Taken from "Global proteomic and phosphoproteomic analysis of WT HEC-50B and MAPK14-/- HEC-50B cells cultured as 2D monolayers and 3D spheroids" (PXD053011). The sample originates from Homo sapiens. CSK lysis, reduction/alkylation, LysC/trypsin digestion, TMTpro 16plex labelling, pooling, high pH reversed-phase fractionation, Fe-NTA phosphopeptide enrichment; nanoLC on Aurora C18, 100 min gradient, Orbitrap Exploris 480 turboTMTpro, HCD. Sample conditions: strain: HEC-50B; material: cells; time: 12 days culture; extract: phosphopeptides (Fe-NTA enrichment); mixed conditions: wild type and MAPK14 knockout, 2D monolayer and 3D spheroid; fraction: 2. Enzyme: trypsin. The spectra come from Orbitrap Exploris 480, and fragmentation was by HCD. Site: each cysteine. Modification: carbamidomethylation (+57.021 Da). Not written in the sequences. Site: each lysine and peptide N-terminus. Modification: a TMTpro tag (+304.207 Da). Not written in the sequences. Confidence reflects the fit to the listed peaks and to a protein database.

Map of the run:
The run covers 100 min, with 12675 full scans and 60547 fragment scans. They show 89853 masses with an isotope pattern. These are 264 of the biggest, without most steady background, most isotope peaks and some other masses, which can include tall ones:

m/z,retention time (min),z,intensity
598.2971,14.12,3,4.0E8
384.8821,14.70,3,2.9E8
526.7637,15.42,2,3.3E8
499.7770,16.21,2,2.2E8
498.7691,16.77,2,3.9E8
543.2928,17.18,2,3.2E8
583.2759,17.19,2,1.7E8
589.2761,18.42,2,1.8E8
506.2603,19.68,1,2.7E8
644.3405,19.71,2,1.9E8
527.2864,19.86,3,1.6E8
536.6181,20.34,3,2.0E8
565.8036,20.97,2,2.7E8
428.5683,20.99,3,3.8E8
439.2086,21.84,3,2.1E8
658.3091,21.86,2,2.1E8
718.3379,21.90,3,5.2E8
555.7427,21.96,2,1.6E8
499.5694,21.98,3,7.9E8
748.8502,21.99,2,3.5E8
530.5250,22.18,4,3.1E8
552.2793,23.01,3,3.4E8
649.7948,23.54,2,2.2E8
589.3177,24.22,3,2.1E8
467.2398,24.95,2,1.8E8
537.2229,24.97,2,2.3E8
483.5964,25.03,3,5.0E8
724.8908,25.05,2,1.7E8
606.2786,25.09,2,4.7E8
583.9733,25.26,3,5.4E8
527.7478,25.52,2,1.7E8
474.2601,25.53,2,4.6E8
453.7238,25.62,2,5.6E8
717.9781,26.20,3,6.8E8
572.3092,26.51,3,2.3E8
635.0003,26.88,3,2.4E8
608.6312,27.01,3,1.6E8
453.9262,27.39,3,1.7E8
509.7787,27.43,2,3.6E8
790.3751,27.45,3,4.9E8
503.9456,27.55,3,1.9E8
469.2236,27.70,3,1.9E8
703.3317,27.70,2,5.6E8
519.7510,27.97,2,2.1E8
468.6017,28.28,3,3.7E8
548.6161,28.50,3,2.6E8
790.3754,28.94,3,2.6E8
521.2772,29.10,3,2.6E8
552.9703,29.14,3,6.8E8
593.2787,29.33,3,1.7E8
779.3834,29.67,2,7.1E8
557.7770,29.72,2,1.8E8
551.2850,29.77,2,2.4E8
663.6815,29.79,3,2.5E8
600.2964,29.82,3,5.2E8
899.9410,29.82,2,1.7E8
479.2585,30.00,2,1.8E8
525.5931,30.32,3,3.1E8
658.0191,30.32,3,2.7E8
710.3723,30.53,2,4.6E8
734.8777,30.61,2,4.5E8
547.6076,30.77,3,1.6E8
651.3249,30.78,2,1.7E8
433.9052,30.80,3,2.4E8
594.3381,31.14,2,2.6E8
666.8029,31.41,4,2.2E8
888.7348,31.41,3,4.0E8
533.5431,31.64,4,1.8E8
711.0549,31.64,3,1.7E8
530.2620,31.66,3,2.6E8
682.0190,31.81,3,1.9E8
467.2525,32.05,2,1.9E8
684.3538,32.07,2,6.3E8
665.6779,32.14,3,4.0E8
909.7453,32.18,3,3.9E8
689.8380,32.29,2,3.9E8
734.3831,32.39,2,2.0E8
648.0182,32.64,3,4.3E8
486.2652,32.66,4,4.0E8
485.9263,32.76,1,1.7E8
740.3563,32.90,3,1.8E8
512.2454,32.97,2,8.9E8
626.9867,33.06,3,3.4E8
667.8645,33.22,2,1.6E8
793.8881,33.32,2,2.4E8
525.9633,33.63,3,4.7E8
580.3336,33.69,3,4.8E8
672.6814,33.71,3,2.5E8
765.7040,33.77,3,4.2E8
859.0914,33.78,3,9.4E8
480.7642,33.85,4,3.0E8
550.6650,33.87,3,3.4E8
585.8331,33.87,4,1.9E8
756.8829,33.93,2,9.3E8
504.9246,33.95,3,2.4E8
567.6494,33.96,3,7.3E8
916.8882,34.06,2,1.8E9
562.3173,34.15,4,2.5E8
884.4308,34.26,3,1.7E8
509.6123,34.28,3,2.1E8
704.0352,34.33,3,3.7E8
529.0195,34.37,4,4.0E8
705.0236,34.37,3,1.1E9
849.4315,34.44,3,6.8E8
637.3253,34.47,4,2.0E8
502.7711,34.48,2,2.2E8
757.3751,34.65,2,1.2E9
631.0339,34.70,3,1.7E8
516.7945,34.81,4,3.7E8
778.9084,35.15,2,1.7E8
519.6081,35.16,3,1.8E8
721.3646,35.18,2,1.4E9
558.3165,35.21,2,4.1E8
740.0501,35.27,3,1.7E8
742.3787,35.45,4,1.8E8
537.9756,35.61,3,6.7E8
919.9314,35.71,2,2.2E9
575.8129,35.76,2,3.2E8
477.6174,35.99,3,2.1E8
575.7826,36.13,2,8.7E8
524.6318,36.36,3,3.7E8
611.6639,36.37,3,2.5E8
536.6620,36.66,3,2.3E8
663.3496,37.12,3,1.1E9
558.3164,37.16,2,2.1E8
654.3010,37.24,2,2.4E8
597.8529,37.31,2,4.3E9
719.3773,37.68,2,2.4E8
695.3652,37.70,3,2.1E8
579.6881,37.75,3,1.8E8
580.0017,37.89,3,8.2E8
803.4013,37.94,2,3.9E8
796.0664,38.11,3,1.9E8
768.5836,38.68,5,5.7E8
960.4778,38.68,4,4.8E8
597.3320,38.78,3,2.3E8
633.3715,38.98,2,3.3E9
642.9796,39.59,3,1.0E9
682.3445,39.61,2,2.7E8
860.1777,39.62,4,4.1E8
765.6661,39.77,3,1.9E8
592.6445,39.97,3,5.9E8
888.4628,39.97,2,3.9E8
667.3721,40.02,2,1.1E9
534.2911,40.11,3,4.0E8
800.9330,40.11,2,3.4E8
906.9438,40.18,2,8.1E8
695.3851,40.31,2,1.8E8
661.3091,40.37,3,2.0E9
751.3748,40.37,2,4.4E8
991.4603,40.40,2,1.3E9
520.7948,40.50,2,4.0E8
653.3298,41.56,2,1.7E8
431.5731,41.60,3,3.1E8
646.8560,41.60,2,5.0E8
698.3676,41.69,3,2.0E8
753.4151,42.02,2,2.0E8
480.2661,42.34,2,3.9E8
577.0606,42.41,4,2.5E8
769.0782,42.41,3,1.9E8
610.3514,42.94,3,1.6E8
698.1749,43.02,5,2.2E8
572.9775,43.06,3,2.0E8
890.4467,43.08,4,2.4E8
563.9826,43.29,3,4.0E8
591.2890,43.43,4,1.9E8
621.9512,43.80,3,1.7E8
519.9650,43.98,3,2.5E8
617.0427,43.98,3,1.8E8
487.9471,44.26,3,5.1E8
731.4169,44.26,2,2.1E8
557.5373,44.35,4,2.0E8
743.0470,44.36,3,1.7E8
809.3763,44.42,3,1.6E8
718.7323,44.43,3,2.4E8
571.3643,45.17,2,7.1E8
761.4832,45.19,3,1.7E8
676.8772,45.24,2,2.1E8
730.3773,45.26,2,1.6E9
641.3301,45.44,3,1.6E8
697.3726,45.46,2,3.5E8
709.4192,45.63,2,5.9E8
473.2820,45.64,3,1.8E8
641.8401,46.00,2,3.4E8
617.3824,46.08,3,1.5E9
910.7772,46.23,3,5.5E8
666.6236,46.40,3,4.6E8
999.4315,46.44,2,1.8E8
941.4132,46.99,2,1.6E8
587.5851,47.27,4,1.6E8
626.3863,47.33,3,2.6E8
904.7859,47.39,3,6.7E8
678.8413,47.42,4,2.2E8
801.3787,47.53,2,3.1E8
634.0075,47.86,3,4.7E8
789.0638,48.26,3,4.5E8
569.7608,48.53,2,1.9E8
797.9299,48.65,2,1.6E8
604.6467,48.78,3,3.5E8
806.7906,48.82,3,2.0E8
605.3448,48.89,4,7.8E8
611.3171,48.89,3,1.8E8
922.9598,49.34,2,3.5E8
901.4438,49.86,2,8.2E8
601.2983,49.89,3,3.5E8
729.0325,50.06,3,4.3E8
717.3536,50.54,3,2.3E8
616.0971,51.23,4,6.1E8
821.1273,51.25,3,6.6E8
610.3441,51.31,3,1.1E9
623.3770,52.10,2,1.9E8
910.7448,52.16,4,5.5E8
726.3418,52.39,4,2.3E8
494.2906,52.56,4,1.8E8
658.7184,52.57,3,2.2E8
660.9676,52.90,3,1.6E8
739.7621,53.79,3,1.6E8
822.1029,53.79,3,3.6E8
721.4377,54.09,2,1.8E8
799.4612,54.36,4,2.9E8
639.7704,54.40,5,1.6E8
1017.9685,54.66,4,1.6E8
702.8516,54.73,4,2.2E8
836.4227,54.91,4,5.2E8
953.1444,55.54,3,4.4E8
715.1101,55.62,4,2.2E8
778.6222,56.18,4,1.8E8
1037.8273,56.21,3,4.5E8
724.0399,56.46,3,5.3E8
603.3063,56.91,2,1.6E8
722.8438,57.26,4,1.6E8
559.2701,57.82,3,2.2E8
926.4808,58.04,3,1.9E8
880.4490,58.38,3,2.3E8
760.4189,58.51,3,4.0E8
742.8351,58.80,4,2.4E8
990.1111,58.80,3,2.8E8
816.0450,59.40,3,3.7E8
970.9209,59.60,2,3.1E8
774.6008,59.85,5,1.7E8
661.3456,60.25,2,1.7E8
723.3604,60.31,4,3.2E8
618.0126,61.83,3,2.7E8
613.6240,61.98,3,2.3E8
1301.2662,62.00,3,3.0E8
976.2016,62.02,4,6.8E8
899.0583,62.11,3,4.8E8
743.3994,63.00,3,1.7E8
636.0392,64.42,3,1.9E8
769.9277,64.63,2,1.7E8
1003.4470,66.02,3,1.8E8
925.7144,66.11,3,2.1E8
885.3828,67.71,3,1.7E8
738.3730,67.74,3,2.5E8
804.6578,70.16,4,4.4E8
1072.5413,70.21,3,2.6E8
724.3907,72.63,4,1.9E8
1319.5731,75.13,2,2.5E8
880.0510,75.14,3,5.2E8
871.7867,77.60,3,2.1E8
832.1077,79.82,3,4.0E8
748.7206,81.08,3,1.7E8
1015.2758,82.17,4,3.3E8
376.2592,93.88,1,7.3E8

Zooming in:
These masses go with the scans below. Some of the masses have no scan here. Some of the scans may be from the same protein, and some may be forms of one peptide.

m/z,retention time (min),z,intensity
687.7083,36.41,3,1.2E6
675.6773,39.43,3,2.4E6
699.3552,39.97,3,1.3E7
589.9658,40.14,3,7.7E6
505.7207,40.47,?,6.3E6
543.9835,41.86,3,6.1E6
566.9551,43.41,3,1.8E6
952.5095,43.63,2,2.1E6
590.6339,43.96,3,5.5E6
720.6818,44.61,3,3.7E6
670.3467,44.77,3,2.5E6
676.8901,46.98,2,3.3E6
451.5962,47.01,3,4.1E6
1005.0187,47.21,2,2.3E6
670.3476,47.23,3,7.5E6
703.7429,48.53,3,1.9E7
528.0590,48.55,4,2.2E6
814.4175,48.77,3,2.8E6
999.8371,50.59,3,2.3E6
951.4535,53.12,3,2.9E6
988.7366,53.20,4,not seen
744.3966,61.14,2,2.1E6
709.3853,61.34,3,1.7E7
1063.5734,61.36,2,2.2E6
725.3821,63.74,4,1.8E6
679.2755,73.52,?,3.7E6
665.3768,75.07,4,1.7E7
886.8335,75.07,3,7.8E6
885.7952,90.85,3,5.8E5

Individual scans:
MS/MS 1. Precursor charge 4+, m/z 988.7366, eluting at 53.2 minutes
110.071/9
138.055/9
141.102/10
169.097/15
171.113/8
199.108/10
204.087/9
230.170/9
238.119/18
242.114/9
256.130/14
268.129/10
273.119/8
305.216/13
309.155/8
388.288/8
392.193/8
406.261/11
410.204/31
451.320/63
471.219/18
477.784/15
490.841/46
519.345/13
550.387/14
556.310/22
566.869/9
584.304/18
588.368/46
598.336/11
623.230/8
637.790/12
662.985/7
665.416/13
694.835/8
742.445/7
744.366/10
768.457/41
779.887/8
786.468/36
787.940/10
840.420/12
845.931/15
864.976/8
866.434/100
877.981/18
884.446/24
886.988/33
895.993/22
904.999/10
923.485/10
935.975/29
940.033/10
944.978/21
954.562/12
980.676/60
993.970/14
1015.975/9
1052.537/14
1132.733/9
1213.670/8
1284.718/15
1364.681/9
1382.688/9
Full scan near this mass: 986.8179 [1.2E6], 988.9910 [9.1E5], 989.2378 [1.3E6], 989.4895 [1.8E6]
Ions assigned: 451.320 (y1), 980.676 (y3), 490.841 (y3(2+)), 993.970 (y11(2+)), 662.985 (y11(3+)), 406.261 (b1), 519.345 (b2), 884.446 (b5), 1052.537 (b7), 1382.688 (b11), 845.931 (y9-H3PO4(2+)), 944.978 (y11-H3PO4(2+)), 588.368 (b3-H3PO4), 786.468 (b5-H3PO4), 866.434 (b5-H2O), 954.562 (b7-H3PO4), 1213.670 (b10-H3PO4), 1284.718 (b11-H3PO4), 1364.681 (b11-H2O), 141.102 (internal-PA-CO), 169.097 (internal-PA), 171.113 (internal-GI), 199.108 (internal-PT), 238.119 (internal-PAS-H2O), 256.130 (internal-PAS), 273.119 (internal-SQG), 471.219 (internal-PTSQG), 584.304 (internal-PTSQGI), 305.216 (whole tag)
Match: TLS[+79.9663]PTPASATAPTSQGIPTS[+79.9663]DEES[+79.9663]TPKK (about even, 55%); or TLS[+79.9663]PTPASATAPTSQGIPTSDEES[+79.9663]T[+79.9663]PKK (less likely, 25%); or something unlisted (less likely, 20%)
The site of the modification is ambiguous.

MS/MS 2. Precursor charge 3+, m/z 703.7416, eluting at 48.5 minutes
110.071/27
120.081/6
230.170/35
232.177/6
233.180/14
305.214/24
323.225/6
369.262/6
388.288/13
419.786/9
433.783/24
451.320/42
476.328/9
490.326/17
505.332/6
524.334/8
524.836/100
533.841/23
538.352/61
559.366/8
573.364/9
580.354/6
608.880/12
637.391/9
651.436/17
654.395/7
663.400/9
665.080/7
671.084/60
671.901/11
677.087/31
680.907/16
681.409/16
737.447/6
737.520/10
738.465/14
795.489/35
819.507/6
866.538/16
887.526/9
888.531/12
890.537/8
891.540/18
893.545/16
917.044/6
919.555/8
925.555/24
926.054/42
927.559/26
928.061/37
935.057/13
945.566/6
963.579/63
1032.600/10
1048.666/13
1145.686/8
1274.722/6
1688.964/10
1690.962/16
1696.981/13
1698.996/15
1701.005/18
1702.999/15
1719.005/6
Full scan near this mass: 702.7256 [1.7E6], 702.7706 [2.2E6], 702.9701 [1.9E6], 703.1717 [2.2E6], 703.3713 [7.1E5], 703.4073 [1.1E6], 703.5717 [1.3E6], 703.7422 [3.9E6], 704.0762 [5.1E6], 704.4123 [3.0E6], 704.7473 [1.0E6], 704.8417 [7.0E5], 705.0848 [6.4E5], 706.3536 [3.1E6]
Ions assigned: 451.320 (y1), 538.352 (y2), 651.436 (y3), 738.465 (y4), 795.489 (y5), 963.579 (y7), 737.520 (b1), 369.262 (b1(2+)), 433.783 (b2(2+)), 490.326 (b3(2+)), 945.566 (y7-H2O), 1032.600 (y8-H3PO4), 1145.686 (y9-H3PO4), 1274.722 (y10-H3PO4), 1048.666 (b4-H3PO4), 524.836 (b4-H3PO4(2+)), 573.364 (b5-H3PO4(2+)), 608.880 (b6-H3PO4(2+)), 637.391 (b7-H3PO4(2+)), 680.907 (b8-H3PO4(2+)), 737.447 (b9-H3PO4(2+)), 671.084 (p-H3PO4(3+)), 305.214 (whole tag), 681.409 (b8-H3PO4(2+) isotope)
Match: KELS[+79.9663]PAGSISK (almost certain, 99%)

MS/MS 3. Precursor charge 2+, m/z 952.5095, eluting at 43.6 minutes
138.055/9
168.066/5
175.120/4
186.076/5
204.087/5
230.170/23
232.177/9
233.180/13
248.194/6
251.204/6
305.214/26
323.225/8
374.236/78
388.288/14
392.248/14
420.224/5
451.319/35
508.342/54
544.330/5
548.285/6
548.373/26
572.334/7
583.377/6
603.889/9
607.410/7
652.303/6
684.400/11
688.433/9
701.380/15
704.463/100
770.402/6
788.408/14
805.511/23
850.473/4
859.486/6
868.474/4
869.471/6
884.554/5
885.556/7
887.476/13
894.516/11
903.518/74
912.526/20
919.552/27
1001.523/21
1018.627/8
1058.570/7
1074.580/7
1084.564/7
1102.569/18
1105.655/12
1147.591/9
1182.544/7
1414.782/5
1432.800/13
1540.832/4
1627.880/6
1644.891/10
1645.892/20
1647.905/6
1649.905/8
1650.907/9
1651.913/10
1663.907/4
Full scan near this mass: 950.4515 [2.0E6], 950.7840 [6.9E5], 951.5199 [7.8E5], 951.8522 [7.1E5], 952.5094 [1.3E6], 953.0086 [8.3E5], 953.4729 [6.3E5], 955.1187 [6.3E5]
Ions assigned: 451.319 (y1), 508.342 (y2), 607.410 (y3), 704.463 (y4), 805.511 (y5), 919.552 (y6), 1018.627 (y7), 1105.655 (y8), 1432.800 (y11), 544.330 (y8-H2O(2+)), 1414.782 (y11-H2O), 572.334 (b3-H3PO4), 652.303 (b3-H2O), 701.380 (b4-H3PO4), 788.408 (b5-H3PO4), 887.476 (b6-H3PO4), 1001.523 (b7-H3PO4), 1102.569 (b8-H3PO4), 1182.544 (b8-H2O), 903.518 (p-H3PO4(2+)), 305.214 (whole tag)
Match: S[+79.9663]PTESVNTPVGK (almost certain, 98%)

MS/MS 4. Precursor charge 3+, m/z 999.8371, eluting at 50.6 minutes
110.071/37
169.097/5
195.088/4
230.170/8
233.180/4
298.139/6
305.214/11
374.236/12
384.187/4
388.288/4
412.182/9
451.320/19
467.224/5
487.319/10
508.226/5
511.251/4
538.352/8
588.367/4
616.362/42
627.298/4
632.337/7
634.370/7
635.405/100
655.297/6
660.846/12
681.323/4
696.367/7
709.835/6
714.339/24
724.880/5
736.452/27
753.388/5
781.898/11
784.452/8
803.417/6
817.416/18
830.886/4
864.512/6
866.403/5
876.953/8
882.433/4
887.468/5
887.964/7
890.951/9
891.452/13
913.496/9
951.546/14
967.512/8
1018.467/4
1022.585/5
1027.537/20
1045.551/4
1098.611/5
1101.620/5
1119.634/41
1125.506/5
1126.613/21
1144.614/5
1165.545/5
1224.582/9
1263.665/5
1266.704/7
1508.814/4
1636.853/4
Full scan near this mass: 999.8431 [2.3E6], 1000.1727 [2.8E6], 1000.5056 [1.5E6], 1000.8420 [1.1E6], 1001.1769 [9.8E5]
Ions assigned: 451.320 (y1), 538.352 (y2), 635.405 (y3), 736.452 (y4), 864.512 (y5), 951.546 (y6), 1022.585 (y7), 1119.634 (y8), 1266.704 (y9), 1508.814 (y13), 1636.853 (y15), 887.468 (y16(2+)), 1263.665 (y23(2+)), 714.339 (b3), 882.433 (b5), 1125.506 (b7), 1224.582 (b8), 681.323 (b9(2+)), 709.835 (b10(2+)), 830.886 (b14(2+)), 866.403 (b15(2+)), 1101.620 (y8-H2O), 487.319 (b2-H3PO4), 616.362 (b3-H3PO4), 784.452 (b5-H3PO4), 913.496 (b6-H3PO4), 1027.537 (b7-H3PO4), 1126.613 (b8-H3PO4), 632.337 (b9-H3PO4(2+)), 660.846 (b10-H3PO4(2+)), 696.367 (b11-H3PO4(2+)), 724.880 (b12-H3PO4(2+)), 753.388 (b13-H3PO4(2+)), 781.898 (b14-H3PO4(2+)), 817.416 (b15-H3PO4(2+)), 890.951 (b16-H3PO4(2+)), 169.097 (internal-PA), 195.088 (internal-HG), 298.139 (internal-EPA), 384.187 (internal-PASQ), 412.182 (internal-PAEN), 511.251 (internal-PAENV), 110.071 (immonium H), 305.214 (whole tag), 887.964 (y16(2+) isotope), 891.452 (b16-H3PO4(2+) isotope)
Match: S[+79.9663]LEPAENVHGAGGGAFPASQTPSK (almost certain, 99%)

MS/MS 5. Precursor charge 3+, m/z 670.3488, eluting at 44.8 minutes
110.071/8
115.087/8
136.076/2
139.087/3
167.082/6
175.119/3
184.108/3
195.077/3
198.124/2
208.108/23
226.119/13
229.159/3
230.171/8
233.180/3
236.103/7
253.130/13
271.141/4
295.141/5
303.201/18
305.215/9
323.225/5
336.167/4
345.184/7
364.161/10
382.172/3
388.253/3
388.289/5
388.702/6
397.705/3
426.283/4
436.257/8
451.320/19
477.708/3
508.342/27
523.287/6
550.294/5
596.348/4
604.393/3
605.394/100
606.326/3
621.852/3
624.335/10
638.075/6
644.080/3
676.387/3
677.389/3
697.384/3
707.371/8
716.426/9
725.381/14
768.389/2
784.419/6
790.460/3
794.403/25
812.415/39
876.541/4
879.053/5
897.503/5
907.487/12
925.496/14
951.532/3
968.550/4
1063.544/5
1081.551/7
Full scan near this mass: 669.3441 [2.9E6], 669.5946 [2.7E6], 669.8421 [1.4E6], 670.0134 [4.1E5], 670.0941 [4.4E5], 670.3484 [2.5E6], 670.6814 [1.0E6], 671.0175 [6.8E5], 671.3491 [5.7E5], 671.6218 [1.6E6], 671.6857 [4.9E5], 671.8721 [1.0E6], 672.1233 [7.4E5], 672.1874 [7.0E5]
Ions assigned: 451.320 (y1), 508.342 (y2), 605.394 (y3), 303.201 (y3(2+)), 436.257 (b1), 523.287 (b2), 624.335 (b3), 725.381 (b4), 812.415 (b5), 925.496 (b6), 716.426 (y4-NH3), 606.326 (b3-H2O), 707.371 (b4-H2O), 794.403 (b5-H2O), 907.487 (b6-H2O), 1081.551 (b8-H3PO4), 697.384 (a4), 784.419 (a5), 897.503 (a6), 198.124 (internal-PQ-CO), 226.119 (internal-PQ), 305.215 (whole tag)
Match: MSTTSISS[+79.9663]PQPGK (highly likely, 85%); or MSTTSIS[+79.9663]SPQPGK (less likely, 10%)
The site of the modification is ambiguous.

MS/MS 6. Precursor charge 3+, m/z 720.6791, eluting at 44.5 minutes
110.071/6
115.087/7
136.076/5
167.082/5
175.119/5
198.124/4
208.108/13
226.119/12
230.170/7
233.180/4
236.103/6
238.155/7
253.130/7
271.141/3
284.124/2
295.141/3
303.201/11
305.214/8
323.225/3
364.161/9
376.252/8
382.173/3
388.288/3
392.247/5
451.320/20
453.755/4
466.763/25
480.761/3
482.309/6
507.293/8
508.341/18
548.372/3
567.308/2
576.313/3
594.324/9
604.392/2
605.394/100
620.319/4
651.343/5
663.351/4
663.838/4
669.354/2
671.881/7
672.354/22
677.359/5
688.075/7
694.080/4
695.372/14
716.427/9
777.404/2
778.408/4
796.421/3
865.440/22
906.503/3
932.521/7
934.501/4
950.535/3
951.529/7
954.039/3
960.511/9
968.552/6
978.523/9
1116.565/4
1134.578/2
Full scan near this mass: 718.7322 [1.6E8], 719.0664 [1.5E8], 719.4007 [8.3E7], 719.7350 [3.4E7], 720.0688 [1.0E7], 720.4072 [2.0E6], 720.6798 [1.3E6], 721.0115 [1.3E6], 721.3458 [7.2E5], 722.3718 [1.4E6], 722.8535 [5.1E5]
Compared with scan 5, the neutral mass is about 150.99 Da heavier. Recurring here: scan 5's y1, y2, y3 and y3(2+).
Ions assigned: 451.320 (y1), 508.341 (y2), 605.394 (y3), 303.201 (y3(2+)), 376.252 (b1), 507.293 (b2), 594.324 (b3), 695.372 (b4), 796.421 (b5), 716.427 (y4-NH3), 576.313 (b3-H2O), 677.359 (b4-H2O), 778.408 (b5-H2O), 865.440 (b6-H3PO4), 978.523 (b7-H3PO4), 198.124 (internal-PQ-CO), 226.119 (internal-PQ), 305.214 (whole tag)
Match: AMSTTS[+79.9663]ISS[+79.9663]PQPGK (about even, 55%); or AMSTTSIS[+79.9663]S[+79.9663]PQPGK (less likely, 25%); or AMSTTS[+79.9663]IS[+79.9663]SPQPGK (less likely, 15%)
The site of the modification is ambiguous.

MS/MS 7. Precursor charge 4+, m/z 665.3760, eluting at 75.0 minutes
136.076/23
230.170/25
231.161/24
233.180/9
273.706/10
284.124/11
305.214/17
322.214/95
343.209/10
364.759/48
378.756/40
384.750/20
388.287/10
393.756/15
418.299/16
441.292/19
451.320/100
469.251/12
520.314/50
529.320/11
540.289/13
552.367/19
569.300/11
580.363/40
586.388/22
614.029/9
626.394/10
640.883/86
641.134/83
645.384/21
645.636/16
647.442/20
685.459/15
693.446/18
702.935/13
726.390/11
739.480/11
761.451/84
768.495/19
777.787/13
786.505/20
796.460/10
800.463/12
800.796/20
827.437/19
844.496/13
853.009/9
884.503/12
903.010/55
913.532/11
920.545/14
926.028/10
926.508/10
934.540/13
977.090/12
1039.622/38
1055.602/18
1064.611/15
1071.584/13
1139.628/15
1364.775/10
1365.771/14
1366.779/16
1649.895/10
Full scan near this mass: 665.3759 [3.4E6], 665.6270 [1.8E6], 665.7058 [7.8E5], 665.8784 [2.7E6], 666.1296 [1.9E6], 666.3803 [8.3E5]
Ions assigned: 451.320 (y1), 580.363 (y2), 693.446 (y3), 913.532 (y5), 1139.628 (y7), 761.451 (y10(2+)), 903.010 (y13(2+)), 231.161 (b1(2+)), 569.300 (b7(2+)), 322.214 (b3-H3PO4(2+)), 378.756 (b4-H3PO4(2+)), 1039.622 (b7-H3PO4), 520.314 (b7-H3PO4(2+)), 853.009 (b13-H3PO4(2+)), 934.540 (b14-H3PO4(2+)), 1055.602 (b16-H3PO4(2+)), 640.883 (p-H3PO4(4+)), 284.124 (internal-PAD), 136.076 (immonium Y), 305.214 (whole tag), 641.134 (p-H3PO4(4+) isotope)
Match: RLS[+79.9663]LPADIRLPEGYLEK (almost certain, 99%)

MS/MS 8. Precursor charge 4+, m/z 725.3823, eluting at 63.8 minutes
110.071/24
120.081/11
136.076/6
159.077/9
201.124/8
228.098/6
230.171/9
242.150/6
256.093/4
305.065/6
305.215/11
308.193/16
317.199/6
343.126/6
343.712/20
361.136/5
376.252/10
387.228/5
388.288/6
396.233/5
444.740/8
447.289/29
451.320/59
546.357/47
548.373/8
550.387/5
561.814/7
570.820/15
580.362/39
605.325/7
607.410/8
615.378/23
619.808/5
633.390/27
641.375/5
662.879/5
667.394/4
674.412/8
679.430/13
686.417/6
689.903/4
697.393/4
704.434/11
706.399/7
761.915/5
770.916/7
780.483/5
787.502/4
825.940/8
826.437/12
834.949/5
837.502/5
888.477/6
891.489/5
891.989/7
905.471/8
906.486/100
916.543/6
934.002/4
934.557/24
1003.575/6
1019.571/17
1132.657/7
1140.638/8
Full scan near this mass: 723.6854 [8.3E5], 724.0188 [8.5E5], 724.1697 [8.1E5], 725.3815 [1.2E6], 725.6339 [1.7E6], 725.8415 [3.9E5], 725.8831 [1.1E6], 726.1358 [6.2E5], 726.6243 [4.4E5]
Ions assigned: 451.320 (y1), 580.362 (y2), 679.430 (y3), 780.483 (y4), 837.502 (y5), 934.557 (y6), 619.808 (y8(2+)), 376.252 (b1), 447.289 (b2), 546.357 (b3), 633.390 (b4), 906.486 (b7), 1019.571 (b8), 1132.657 (b9), 916.543 (y6-H2O), 1003.575 (y7-H3PO4), 1140.638 (y8-H3PO4), 570.820 (y8-H3PO4(2+)), 662.879 (y10-H3PO4(2+)), 706.399 (y11-H3PO4(2+)), 770.916 (y12-H3PO4(2+)), 834.949 (y13-H3PO4(2+)), 891.489 (y14-H3PO4(2+)), 615.378 (b4-H2O), 686.417 (b5-H2O), 888.477 (b7-H2O), 934.002 (b16-H3PO4(2+)), 159.077 (internal-SA), 201.124 (internal-TV), 242.150 (internal-LQ), 305.065 (internal-HS[+79.9663]), 361.136 (internal-SASD), 110.071 (immonium H), 305.215 (whole tag), 891.989 (y14-H3PO4(2+) isotope)
Match: AAVSASDILQESAIHS[+79.9663]PGTVEK (almost certain, 99%)

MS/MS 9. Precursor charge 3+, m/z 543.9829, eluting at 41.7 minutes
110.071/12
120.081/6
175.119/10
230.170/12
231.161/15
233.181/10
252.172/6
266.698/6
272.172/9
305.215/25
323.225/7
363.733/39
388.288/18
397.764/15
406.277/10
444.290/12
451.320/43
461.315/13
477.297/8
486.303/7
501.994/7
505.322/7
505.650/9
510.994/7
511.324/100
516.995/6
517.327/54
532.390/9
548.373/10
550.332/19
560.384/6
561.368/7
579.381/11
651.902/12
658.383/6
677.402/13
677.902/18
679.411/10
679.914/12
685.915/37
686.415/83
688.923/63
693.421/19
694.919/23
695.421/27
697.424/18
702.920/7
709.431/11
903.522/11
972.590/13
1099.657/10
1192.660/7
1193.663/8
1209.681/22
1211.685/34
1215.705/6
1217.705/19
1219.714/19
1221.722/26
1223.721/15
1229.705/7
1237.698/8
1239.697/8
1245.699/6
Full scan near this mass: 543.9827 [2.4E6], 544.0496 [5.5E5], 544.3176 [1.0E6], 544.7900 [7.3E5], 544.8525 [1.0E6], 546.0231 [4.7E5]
Ions assigned: 451.320 (y1), 579.381 (y2), 693.421 (y3), 461.315 (b1), 231.161 (b1(2+)), 560.384 (b2), 561.368 (y2-H2O), 363.733 (b4-H3PO4(2+)), 477.297 (b6-H3PO4(2+)), 532.390 (a2), 511.324 (p-H3PO4(3+)), 305.215 (whole tag)
Match: RVPS[+79.9663]INQK (almost certain, 99%)

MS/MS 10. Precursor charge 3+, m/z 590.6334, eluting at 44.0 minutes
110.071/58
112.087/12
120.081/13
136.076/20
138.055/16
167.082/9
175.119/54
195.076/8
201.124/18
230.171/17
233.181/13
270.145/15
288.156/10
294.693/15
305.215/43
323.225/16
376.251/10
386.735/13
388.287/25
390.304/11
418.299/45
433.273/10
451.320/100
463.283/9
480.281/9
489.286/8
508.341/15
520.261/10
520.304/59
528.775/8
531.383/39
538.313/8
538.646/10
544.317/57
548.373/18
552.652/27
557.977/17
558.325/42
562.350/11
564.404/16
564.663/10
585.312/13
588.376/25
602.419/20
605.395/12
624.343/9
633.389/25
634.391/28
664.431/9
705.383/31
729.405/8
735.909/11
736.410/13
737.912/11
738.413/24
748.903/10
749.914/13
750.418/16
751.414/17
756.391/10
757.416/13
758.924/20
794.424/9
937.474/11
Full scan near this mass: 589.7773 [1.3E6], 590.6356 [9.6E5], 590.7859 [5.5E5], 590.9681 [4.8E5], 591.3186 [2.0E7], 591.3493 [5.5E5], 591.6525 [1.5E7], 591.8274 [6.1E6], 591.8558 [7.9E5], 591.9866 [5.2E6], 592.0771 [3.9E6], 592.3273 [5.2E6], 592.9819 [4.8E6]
Ions assigned: 451.320 (y1), 588.376 (y2), 294.693 (y2(2+)), 376.251 (b1), 463.283 (b2), 520.304 (b3), 705.383 (b5), 937.474 (b7-H3PO4), 557.977 (p-H3PO4(3+)), 110.071 (immonium H), 120.081 (immonium F), 136.076 (immonium Y), 305.215 (whole tag)
Match: ASGANYS[+79.9663]FHK (highly likely, 90%); or ASGANY[+79.9663]SFHK (less likely, 5%)
The site of the modification is ambiguous.

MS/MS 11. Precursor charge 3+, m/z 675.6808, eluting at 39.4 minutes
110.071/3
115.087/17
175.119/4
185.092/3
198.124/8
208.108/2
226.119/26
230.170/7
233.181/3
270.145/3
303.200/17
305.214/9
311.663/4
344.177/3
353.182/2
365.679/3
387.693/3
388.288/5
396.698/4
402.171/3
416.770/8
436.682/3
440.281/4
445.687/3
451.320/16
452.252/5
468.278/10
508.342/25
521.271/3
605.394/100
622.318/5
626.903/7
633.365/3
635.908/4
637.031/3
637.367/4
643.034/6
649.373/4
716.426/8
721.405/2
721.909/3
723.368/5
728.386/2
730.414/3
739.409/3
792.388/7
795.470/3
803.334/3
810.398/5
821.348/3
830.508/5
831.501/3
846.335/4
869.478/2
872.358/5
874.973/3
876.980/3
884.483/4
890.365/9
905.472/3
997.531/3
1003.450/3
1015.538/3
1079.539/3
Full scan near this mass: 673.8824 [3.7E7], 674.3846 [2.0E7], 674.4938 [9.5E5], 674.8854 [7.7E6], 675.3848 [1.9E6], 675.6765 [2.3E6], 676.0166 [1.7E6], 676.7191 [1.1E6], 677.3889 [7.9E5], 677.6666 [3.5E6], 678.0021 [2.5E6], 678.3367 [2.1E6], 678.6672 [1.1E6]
Against scan 5, the neutral mass is about 16.00 Da heavier. Shared peaks include that scan's y1, y2, y3 and y3(2+). Shifted by that mass: scan 5's b1 to 452.252.
Ions assigned: 451.320 (y1), 508.342 (y2), 605.394 (y3), 303.200 (y3(2+)), 830.508 (y5), 452.252 (b1), 821.348 (b4), 716.426 (y4-NH3), 521.271 (b2-H3PO4), 622.318 (b3-H3PO4), 723.368 (b4-H3PO4), 803.334 (b4-H2O), 810.398 (b5-H3PO4), 890.365 (b5-H2O), 1003.450 (b6-H2O), 185.092 (internal-SP), 198.124 (internal-PQ-CO), 226.119 (internal-PQ), 305.214 (whole tag)
Match: M[+15.9949]S[+79.9663]TTSISSPQPGK (more likely than not, 80%); or M[+15.9949]ST[+79.9663]TSISSPQPGK (less likely, 20%)
The site of the modification is ambiguous.

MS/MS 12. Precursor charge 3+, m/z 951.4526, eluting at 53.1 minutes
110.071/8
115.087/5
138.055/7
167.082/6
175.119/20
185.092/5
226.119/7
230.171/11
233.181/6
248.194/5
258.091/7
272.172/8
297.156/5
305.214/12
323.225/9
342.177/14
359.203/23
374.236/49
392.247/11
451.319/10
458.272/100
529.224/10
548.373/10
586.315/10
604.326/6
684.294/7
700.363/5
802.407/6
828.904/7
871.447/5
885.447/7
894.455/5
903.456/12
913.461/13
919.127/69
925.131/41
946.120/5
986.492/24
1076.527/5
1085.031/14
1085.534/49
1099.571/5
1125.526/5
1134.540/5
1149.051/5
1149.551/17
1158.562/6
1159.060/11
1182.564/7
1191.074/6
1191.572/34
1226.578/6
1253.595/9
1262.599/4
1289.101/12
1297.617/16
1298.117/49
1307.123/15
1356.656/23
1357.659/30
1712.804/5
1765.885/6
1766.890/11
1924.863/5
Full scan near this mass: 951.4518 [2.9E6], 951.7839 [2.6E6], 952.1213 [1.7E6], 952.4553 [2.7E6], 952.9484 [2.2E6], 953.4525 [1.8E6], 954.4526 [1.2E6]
Ions assigned: 175.119 (y1), 359.203 (y3), 458.272 (y4), 802.407 (y7), 986.492 (y9), 1099.571 (y10), 1356.656 (y12), 1765.885 (y16), 1085.031 (y19(2+)), 1191.074 (y21(2+)), 684.294 (b3), 342.177 (y3-NH3), 1076.527 (y19-NH3(2+)), 1182.564 (y21-NH3(2+)), 586.315 (b3-H3PO4), 1149.051 (b18-H3PO4(2+)), 297.156 (internal-PQA), 529.224 (internal-PSTQD), 305.214 (whole tag), 1357.659 (y12 isotope), 1766.890 (y16 isotope)
Match: S[+79.9663]PDSCRPQALPCLPSTQDVPSR (highly likely, 90%)

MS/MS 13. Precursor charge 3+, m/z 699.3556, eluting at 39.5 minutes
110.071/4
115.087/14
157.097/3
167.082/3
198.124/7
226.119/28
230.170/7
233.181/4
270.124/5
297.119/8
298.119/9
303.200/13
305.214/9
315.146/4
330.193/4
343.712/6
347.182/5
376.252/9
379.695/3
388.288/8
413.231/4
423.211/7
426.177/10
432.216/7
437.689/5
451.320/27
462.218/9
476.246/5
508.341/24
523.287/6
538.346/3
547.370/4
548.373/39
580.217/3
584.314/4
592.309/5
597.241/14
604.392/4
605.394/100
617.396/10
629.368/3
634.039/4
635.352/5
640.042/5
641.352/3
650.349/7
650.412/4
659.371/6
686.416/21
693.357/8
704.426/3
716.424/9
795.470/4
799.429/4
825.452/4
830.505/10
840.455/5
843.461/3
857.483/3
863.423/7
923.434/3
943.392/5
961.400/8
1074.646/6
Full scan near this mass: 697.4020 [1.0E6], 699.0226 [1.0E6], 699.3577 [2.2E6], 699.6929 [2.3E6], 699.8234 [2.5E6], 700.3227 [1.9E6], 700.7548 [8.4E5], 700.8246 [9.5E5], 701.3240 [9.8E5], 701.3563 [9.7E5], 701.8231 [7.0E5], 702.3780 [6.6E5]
Compared with scan 5, the neutral mass is about 87.02 Da heavier. The peaks in common include that scan's y1, y2, y3 and y3(2+). Moved by the same mass: that scan's b1 to 523.287 (b2 here).
Ions assigned: 451.320 (y1), 508.341 (y2), 605.394 (y3), 303.200 (y3(2+)), 830.505 (y5), 376.252 (b1), 523.287 (b2), 716.424 (y4-NH3), 592.309 (b3-H3PO4), 961.400 (b6-H2O), 693.357 (p-H2O(3+)), 305.214 (whole tag)
Match: AM[+15.9949]S[+79.9663]TTSISSPQPGK (more likely than not, 75%); or AM[+15.9949]ST[+79.9663]TSISSPQPGK (less likely, 20%)
The site of the modification is ambiguous.

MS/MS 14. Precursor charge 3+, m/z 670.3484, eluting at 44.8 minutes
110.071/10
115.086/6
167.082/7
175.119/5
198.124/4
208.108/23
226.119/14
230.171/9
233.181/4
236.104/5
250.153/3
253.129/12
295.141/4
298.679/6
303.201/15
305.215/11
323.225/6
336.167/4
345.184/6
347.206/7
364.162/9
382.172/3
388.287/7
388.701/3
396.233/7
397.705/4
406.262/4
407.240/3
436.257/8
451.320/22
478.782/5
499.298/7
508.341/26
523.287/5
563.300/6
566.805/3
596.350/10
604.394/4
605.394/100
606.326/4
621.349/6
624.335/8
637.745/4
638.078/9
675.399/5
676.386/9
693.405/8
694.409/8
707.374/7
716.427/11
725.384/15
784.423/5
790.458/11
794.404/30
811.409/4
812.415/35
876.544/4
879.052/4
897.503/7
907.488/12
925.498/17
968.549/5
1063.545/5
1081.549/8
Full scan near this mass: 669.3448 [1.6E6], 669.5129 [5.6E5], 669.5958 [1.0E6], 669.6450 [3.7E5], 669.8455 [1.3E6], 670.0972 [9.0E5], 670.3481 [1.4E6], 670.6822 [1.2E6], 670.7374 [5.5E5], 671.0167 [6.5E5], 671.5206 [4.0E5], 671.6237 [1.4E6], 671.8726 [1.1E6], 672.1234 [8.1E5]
Same precursor as scan 5 and at about the same time. The peaks in common include scan 5's b3, b4, b5, b6, y1, y2, y3 and y3(2+).
Ions assigned: 451.320 (y1), 508.341 (y2), 605.394 (y3), 303.201 (y3(2+)), 436.257 (b1), 523.287 (b2), 624.335 (b3), 725.384 (b4), 812.415 (b5), 925.498 (b6), 716.427 (y4-NH3), 407.240 (y5-NH3(2+)), 606.326 (b3-H2O), 707.374 (b4-H2O), 794.404 (b5-H2O), 907.488 (b6-H2O), 1081.549 (b8-H3PO4), 784.423 (a5), 897.503 (a6), 198.124 (internal-PQ-CO), 226.119 (internal-PQ), 305.215 (whole tag)
Match: MSTTSISS[+79.9663]PQPGK (highly likely, 85%); or MSTTSIS[+79.9663]SPQPGK (less likely, 10%)
The site of the modification is ambiguous.

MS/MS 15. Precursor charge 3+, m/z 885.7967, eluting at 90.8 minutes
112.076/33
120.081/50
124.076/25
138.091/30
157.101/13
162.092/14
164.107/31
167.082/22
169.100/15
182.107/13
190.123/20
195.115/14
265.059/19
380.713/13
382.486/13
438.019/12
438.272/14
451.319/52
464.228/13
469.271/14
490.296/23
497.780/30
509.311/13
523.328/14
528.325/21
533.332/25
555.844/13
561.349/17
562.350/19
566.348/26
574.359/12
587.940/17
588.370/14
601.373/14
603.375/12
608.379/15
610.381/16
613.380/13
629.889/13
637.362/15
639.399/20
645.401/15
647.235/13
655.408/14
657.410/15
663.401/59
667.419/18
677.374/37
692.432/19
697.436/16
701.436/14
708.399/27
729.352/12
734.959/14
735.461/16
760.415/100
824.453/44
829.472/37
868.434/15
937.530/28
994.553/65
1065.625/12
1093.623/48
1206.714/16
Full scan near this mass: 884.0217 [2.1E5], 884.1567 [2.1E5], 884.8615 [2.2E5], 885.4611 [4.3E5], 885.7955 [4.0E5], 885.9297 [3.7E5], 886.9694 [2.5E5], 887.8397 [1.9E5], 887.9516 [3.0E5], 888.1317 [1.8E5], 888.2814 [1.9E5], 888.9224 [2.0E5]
Ions assigned: 451.319 (y1), 566.348 (y2), 663.401 (y3), 464.228 (y5(2+)), 562.350 (b3), 677.374 (b4), 824.453 (b5), 937.530 (b6), 994.553 (b7), 1093.623 (b8), 1206.714 (b9), 829.472 (y5-H3PO4), 1065.625 (a8), 120.081 (immonium F)
Match: GLSDFLGVISDTFAPS[+79.9663]PDK picked at isotope +1 (almost certain, 99%)

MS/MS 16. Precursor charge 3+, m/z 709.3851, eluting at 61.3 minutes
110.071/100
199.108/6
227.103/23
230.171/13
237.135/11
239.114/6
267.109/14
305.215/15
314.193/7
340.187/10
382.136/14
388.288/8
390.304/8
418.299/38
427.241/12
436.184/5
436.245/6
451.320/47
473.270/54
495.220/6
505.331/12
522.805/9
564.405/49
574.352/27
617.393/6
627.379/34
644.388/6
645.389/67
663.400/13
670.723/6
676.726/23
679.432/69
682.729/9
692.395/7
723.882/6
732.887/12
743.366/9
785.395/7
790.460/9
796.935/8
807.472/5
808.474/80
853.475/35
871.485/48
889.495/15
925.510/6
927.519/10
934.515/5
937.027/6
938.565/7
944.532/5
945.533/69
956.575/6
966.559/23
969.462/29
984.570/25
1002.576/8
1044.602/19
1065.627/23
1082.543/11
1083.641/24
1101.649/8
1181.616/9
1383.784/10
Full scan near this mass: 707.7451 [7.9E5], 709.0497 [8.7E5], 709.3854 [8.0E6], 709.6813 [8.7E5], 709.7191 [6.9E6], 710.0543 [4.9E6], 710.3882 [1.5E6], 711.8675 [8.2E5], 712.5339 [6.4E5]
Ions assigned: 451.320 (y1), 564.405 (y2), 679.432 (y3), 808.474 (y4), 945.533 (y5), 473.270 (y5(2+)), 1044.602 (y6), 522.805 (y6(2+)), 1383.784 (y9), 692.395 (y9(2+)), 418.299 (b1), 505.331 (b2), 743.366 (b4), 969.462 (b6), 1082.543 (b7), 1181.616 (b8), 790.460 (y4-H2O), 927.519 (y5-H2O), 574.352 (b3-H3PO4), 645.389 (b4-H3PO4), 871.485 (b6-H3PO4), 984.570 (b7-H3PO4), 1083.641 (b8-H3PO4), 732.887 (b11-H3PO4(2+)), 390.304 (a1), 676.726 (p-H3PO4(3+)), 199.108 (internal-PE-CO), 227.103 (internal-PE), 237.135 (internal-VH), 239.114 (internal-HE-CO), 267.109 (internal-HE), 340.187 (internal-PEI), 382.136 (internal-HED), 495.220 (internal-HEDL), 110.071 (immonium H), 305.215 (whole tag)
Match: LSS[+79.9663]APEIVHEDLK (almost certain, 98%)

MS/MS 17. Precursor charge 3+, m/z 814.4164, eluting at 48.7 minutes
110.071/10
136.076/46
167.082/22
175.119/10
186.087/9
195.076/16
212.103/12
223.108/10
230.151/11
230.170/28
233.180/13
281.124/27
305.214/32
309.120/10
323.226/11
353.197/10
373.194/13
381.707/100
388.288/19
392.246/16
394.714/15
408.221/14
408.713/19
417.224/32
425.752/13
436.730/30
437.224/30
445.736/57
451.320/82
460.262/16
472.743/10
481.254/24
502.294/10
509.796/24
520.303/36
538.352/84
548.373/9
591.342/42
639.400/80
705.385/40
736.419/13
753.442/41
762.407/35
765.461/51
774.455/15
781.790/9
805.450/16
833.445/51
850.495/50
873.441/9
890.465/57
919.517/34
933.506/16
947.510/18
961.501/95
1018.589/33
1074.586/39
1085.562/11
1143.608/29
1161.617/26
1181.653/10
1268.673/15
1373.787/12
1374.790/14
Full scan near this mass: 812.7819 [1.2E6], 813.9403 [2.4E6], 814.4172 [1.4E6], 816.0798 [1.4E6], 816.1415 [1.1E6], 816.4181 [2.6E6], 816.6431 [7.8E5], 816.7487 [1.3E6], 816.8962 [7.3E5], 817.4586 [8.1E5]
Ions assigned: 451.320 (y1), 538.352 (y2), 639.400 (y3), 753.442 (y4), 850.495 (y5), 425.752 (y5(2+)), 392.246 (b1), 520.303 (b2), 591.342 (b3), 705.385 (b4), 762.407 (b5), 833.445 (b6), 890.465 (b7), 961.501 (b8), 1074.586 (b9), 1161.617 (b10), 736.419 (y4-NH3), 919.517 (y6-H3PO4), 460.262 (y6-H3PO4(2+)), 1018.589 (y7-H3PO4), 509.796 (y7-H3PO4(2+)), 1181.653 (y8-H3PO4), 1268.673 (y9-H3PO4), 502.294 (b2-H2O), 873.441 (b7-NH3), 1143.608 (b10-H2O), 805.450 (a6), 933.506 (a8), 186.087 (internal-AN), 212.103 (internal-PN), 136.076 (immonium Y), 305.214 (whole tag)
Match: SQANGAGALSYVS[+79.9663]PNTSK picked at isotope +1 (almost certain, 99%)

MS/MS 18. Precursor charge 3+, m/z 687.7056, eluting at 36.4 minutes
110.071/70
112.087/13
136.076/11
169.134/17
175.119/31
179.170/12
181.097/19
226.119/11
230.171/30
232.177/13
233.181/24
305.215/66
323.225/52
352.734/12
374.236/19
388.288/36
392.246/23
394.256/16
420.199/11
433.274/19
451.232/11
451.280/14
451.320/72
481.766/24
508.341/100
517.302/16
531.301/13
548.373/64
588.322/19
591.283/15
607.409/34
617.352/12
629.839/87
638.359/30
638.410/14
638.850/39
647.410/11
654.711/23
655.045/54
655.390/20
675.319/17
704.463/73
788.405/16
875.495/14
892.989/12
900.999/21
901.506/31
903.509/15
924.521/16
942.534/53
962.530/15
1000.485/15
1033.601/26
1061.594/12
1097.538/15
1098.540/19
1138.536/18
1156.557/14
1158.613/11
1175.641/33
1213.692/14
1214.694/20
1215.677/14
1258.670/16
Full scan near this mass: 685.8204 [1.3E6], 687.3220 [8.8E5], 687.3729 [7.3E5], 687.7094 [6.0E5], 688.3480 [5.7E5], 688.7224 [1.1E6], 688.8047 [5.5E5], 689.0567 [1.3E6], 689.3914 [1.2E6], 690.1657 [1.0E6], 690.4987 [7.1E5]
Ions assigned: 451.320 (y1), 508.341 (y2), 607.409 (y3), 704.463 (y4), 352.734 (y4(2+)), 875.495 (b5), 962.530 (b6), 481.766 (b6(2+)), 1061.594 (b7), 531.301 (b7(2+)), 1175.641 (b8), 588.322 (b8(2+)), 394.256 (y5-H3PO4(2+)), 451.280 (y6-H3PO4(2+)), 1158.613 (b8-NH3), 1258.670 (b9-H3PO4), 629.839 (b9-H3PO4(2+)), 1033.601 (a7), 654.711 (p-H3PO4(3+)), 112.087 (immonium R-NH3), 305.215 (whole tag), 655.045 (p-H3PO4(3+) isotope)
Match: RSPTESVNT[+79.9663]PVGK picked at isotope +1 (almost certain, 99%)

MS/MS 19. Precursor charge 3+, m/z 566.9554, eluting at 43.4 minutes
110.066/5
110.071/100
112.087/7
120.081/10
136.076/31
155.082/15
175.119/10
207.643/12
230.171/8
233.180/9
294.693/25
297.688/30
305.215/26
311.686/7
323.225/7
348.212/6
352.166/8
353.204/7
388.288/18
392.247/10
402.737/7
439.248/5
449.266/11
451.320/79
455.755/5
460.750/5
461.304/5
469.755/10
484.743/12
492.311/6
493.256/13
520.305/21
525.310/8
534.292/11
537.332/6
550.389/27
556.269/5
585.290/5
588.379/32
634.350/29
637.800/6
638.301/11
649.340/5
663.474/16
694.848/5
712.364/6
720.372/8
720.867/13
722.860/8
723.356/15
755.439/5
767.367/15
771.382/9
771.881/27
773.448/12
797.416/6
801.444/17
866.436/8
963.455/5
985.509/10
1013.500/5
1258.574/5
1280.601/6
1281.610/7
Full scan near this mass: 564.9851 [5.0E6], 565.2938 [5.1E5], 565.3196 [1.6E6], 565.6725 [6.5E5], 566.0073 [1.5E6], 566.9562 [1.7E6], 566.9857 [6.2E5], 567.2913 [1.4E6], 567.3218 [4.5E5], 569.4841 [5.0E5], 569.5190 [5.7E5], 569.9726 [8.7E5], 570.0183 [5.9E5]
Compared with scan 10, this peptide measures about 71.03 Da lighter. Recurring here: that scan's y1, y2 and y2(2+). Shifted by that mass: scan 10's b2 to 392.247 (b1 here), b3 to 449.266 (b2 here), b5 to 634.350 (b4 here).
Ions assigned: 451.320 (y1), 588.379 (y2), 294.693 (y2(2+)), 392.247 (b1), 449.266 (b2), 520.305 (b3), 634.350 (b4), 797.416 (b5), 402.737 (y4-H3PO4(2+)), 866.436 (b6-H3PO4), 1013.500 (b7-H3PO4), 492.311 (a3), 534.292 (p-H3PO4(3+)), 110.071 (immonium H), 120.081 (immonium F), 136.076 (immonium Y), 305.215 (whole tag)
Match: SGANYS[+79.9663]FHK (almost certain, 99%)

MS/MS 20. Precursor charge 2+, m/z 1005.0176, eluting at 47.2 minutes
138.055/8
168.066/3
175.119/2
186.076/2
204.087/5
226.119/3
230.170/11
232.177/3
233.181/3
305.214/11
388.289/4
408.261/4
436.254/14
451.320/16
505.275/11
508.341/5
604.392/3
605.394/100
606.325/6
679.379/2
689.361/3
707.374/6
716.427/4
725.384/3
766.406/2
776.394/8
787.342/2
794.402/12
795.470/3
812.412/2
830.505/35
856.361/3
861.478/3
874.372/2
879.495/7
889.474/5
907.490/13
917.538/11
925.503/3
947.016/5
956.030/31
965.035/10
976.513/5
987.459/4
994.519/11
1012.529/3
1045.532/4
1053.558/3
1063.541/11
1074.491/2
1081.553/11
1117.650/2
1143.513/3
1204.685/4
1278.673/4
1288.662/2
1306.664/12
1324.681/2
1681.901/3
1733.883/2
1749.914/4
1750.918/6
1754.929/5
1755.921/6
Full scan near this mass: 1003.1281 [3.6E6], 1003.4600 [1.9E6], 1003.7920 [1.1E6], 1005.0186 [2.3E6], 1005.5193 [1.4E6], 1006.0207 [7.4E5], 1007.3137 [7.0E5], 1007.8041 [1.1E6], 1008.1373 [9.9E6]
Same neutral mass as scan 14, at another charge, but 2 min later. A modification may sit on another residue here, which would move the fragments between the two sites. The peaks in common include scan 14's b1, y1, y2 and y3.
Ions assigned: 451.320 (y1), 508.341 (y2), 605.394 (y3), 830.505 (y5), 917.538 (y6), 1117.650 (y8), 1204.685 (y9), 436.254 (b1), 716.427 (y4-NH3), 505.275 (b2-H3PO4), 606.325 (b3-H3PO4), 707.374 (b4-H3PO4), 787.342 (b4-H2O), 794.402 (b5-H3PO4), 874.372 (b5-H2O), 907.490 (b6-H3PO4), 987.459 (b6-H2O), 994.519 (b7-H3PO4), 1074.491 (b7-H2O), 1081.553 (b8-H3PO4), 1306.664 (b10-H3PO4), 408.261 (a1), 956.030 (p-H3PO4(2+)), 226.119 (internal-PQ), 305.214 (whole tag)
Match: MS[+79.9663]TTSISSPQPGK (highly likely, 85%); or MST[+79.9663]TSISSPQPGK (less likely, 10%)
The site of the modification is ambiguous.

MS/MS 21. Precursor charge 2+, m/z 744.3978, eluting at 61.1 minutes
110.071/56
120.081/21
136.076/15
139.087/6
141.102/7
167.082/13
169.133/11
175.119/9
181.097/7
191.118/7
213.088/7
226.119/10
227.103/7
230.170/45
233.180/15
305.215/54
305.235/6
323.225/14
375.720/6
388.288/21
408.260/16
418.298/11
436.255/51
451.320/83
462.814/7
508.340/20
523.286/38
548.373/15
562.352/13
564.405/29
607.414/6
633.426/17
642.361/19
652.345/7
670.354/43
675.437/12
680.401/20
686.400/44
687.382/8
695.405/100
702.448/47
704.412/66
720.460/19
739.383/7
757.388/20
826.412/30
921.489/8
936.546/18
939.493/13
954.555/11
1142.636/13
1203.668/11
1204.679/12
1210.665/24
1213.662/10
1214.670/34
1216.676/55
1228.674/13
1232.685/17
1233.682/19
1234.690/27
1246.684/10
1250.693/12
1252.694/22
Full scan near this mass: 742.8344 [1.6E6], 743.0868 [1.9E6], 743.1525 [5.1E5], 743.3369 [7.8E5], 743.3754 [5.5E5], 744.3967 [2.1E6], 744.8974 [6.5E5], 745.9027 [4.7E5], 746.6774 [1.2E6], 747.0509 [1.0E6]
Ions assigned: 451.320 (y1), 564.405 (y2), 436.255 (b1), 523.286 (b2), 670.354 (b3), 757.388 (b4), 633.426 (y3-H3PO4), 720.460 (y4-H3PO4), 954.555 (y6-H3PO4), 652.345 (b3-H2O), 739.383 (b4-H2O), 826.412 (b5-H3PO4), 939.493 (b6-H3PO4), 408.260 (a1), 642.361 (a3), 695.405 (p-H3PO4(2+)), 120.081 (immonium F), 305.215 (whole tag)
Match: MSFSS[+79.9663]LK (almost certain, 99%)

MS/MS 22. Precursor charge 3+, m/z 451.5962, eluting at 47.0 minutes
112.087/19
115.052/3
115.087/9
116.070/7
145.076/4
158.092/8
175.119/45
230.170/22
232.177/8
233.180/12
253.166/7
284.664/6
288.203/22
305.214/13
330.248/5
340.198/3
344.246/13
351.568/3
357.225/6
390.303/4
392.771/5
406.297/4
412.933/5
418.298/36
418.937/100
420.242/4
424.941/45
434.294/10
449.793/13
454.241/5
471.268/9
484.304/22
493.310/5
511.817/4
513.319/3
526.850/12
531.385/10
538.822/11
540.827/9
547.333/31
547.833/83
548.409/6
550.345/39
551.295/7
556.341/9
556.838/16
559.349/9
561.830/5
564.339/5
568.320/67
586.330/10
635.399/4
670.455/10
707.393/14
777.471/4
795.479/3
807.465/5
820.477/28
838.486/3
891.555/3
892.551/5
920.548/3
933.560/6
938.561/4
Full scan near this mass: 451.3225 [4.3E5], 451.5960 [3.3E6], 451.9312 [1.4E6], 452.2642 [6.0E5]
Ions assigned: 175.119 (y1), 288.203 (y2), 418.298 (b1), 531.385 (b2), 344.246 (b3(2+)), 392.771 (b4(2+)), 449.793 (b5(2+)), 158.092 (y1-NH3), 357.225 (y3-H3PO4), 471.268 (y4-H3PO4), 568.320 (y5-H3PO4), 284.664 (y5-H3PO4(2+)), 670.455 (b3-NH3), 484.304 (b6-H3PO4(2+)), 390.303 (a1), 418.937 (p-H3PO4(3+)), 112.087 (immonium R-NH3), 305.214 (whole tag)
Match: LLRPNS[+79.9663]LR (almost certain, 99%)

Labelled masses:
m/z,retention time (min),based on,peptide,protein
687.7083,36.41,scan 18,RSPTESVNT[+79.9663]PVGK picked at isotope +1,MADD
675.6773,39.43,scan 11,M[+15.9949]S[+79.9663]TTSISSPQPGK (site uncertain),DBNL
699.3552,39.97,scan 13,AM[+15.9949]S[+79.9663]TTSISSPQPGK (site uncertain),DBNL
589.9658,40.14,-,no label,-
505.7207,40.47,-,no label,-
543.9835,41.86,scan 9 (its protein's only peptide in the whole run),RVPS[+79.9663]INQK,RPGR (rests on one peptide)
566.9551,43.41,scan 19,SGANYS[+79.9663]FHK,DBNL
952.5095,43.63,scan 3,S[+79.9663]PTESVNTPVGK,MADD
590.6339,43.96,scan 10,ASGANYS[+79.9663]FHK (site uncertain),DBNL
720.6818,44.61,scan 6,AMSTTS[+79.9663]ISS[+79.9663]PQPGK (site uncertain),DBNL
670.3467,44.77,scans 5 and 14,MSTTSISS[+79.9663]PQPGK (site uncertain),DBNL
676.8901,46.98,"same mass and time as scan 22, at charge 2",LLRPNS[+79.9663]LR,MADD
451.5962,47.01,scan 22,LLRPNS[+79.9663]LR,MADD
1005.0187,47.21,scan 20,MS[+79.9663]TTSISSPQPGK (site uncertain),DBNL
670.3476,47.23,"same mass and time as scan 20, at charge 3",MS[+79.9663]TTSISSPQPGK (site uncertain),DBNL
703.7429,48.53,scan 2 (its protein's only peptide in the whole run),KELS[+79.9663]PAGSISK,PARN (rests on one peptide)
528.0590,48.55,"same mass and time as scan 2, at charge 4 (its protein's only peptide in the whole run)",KELS[+79.9663]PAGSISK,PARN (rests on one peptide)
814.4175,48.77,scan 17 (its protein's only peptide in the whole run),SQANGAGALSYVS[+79.9663]PNTSK picked at isotope +1,PARN (rests on one peptide)
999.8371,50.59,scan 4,S[+79.9663]LEPAENVHGAGGGAFPASQTPSK,SRC
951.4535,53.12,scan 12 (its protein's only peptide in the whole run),S[+79.9663]PDSCRPQALPCLPSTQDVPSR,INVS (rests on one peptide)
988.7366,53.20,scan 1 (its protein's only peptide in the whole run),TLS[+79.9663]PTPASATAPTSQGIPTS[+79.9663]DEES[+79.9663]TPKK (uncertain),"INCENP, if the peptide is right (rests on one peptide)"
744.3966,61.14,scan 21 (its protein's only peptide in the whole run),MSFSS[+79.9663]LK,NF2 (rests on one peptide)
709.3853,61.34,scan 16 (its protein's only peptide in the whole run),LSS[+79.9663]APEIVHEDLK,CDK16 (rests on one peptide)
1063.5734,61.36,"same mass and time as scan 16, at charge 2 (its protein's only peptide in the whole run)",LSS[+79.9663]APEIVHEDLK,CDK16 (rests on one peptide)
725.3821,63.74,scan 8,AAVSASDILQESAIHS[+79.9663]PGTVEK,CUSTOS
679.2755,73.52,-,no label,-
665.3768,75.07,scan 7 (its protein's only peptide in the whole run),RLS[+79.9663]LPADIRLPEGYLEK,CDK16 (rests on one peptide)
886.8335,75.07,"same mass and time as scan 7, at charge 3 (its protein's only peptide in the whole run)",RLS[+79.9663]LPADIRLPEGYLEK,CDK16 (rests on one peptide)
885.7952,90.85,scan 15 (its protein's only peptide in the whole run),GLSDFLGVISDTFAPS[+79.9663]PDK picked at isotope +1,BSDC1 (rests on one peptide)

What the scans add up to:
- Scans 2 and 17: 2 peptides of Poly(A)-specific ribonuclease PARN (PARN, O95453). These scans cover residues 151-168 and 616-626 of its 639 residues.
- Scans 3, 18 and 22: 3 peptides of MAP kinase-activating death domain protein (MADD, Q8WXG6). These scans cover residues 808-815 and 1058-1070 of its 1647 residues.
- Scans 5, 6, 10, 11, 13, 14, 19 and 20: 4 peptides of Drebrin-like protein (DBNL, Q9UJU6). These scans cover residues 135-144 and 267-280 of its 430 residues.
- Scans 7 and 16: 2 peptides of Cyclin-dependent kinase 16 (CDK16, Q00536). These scans cover residues 63-75 and 117-133 of its 496 residues.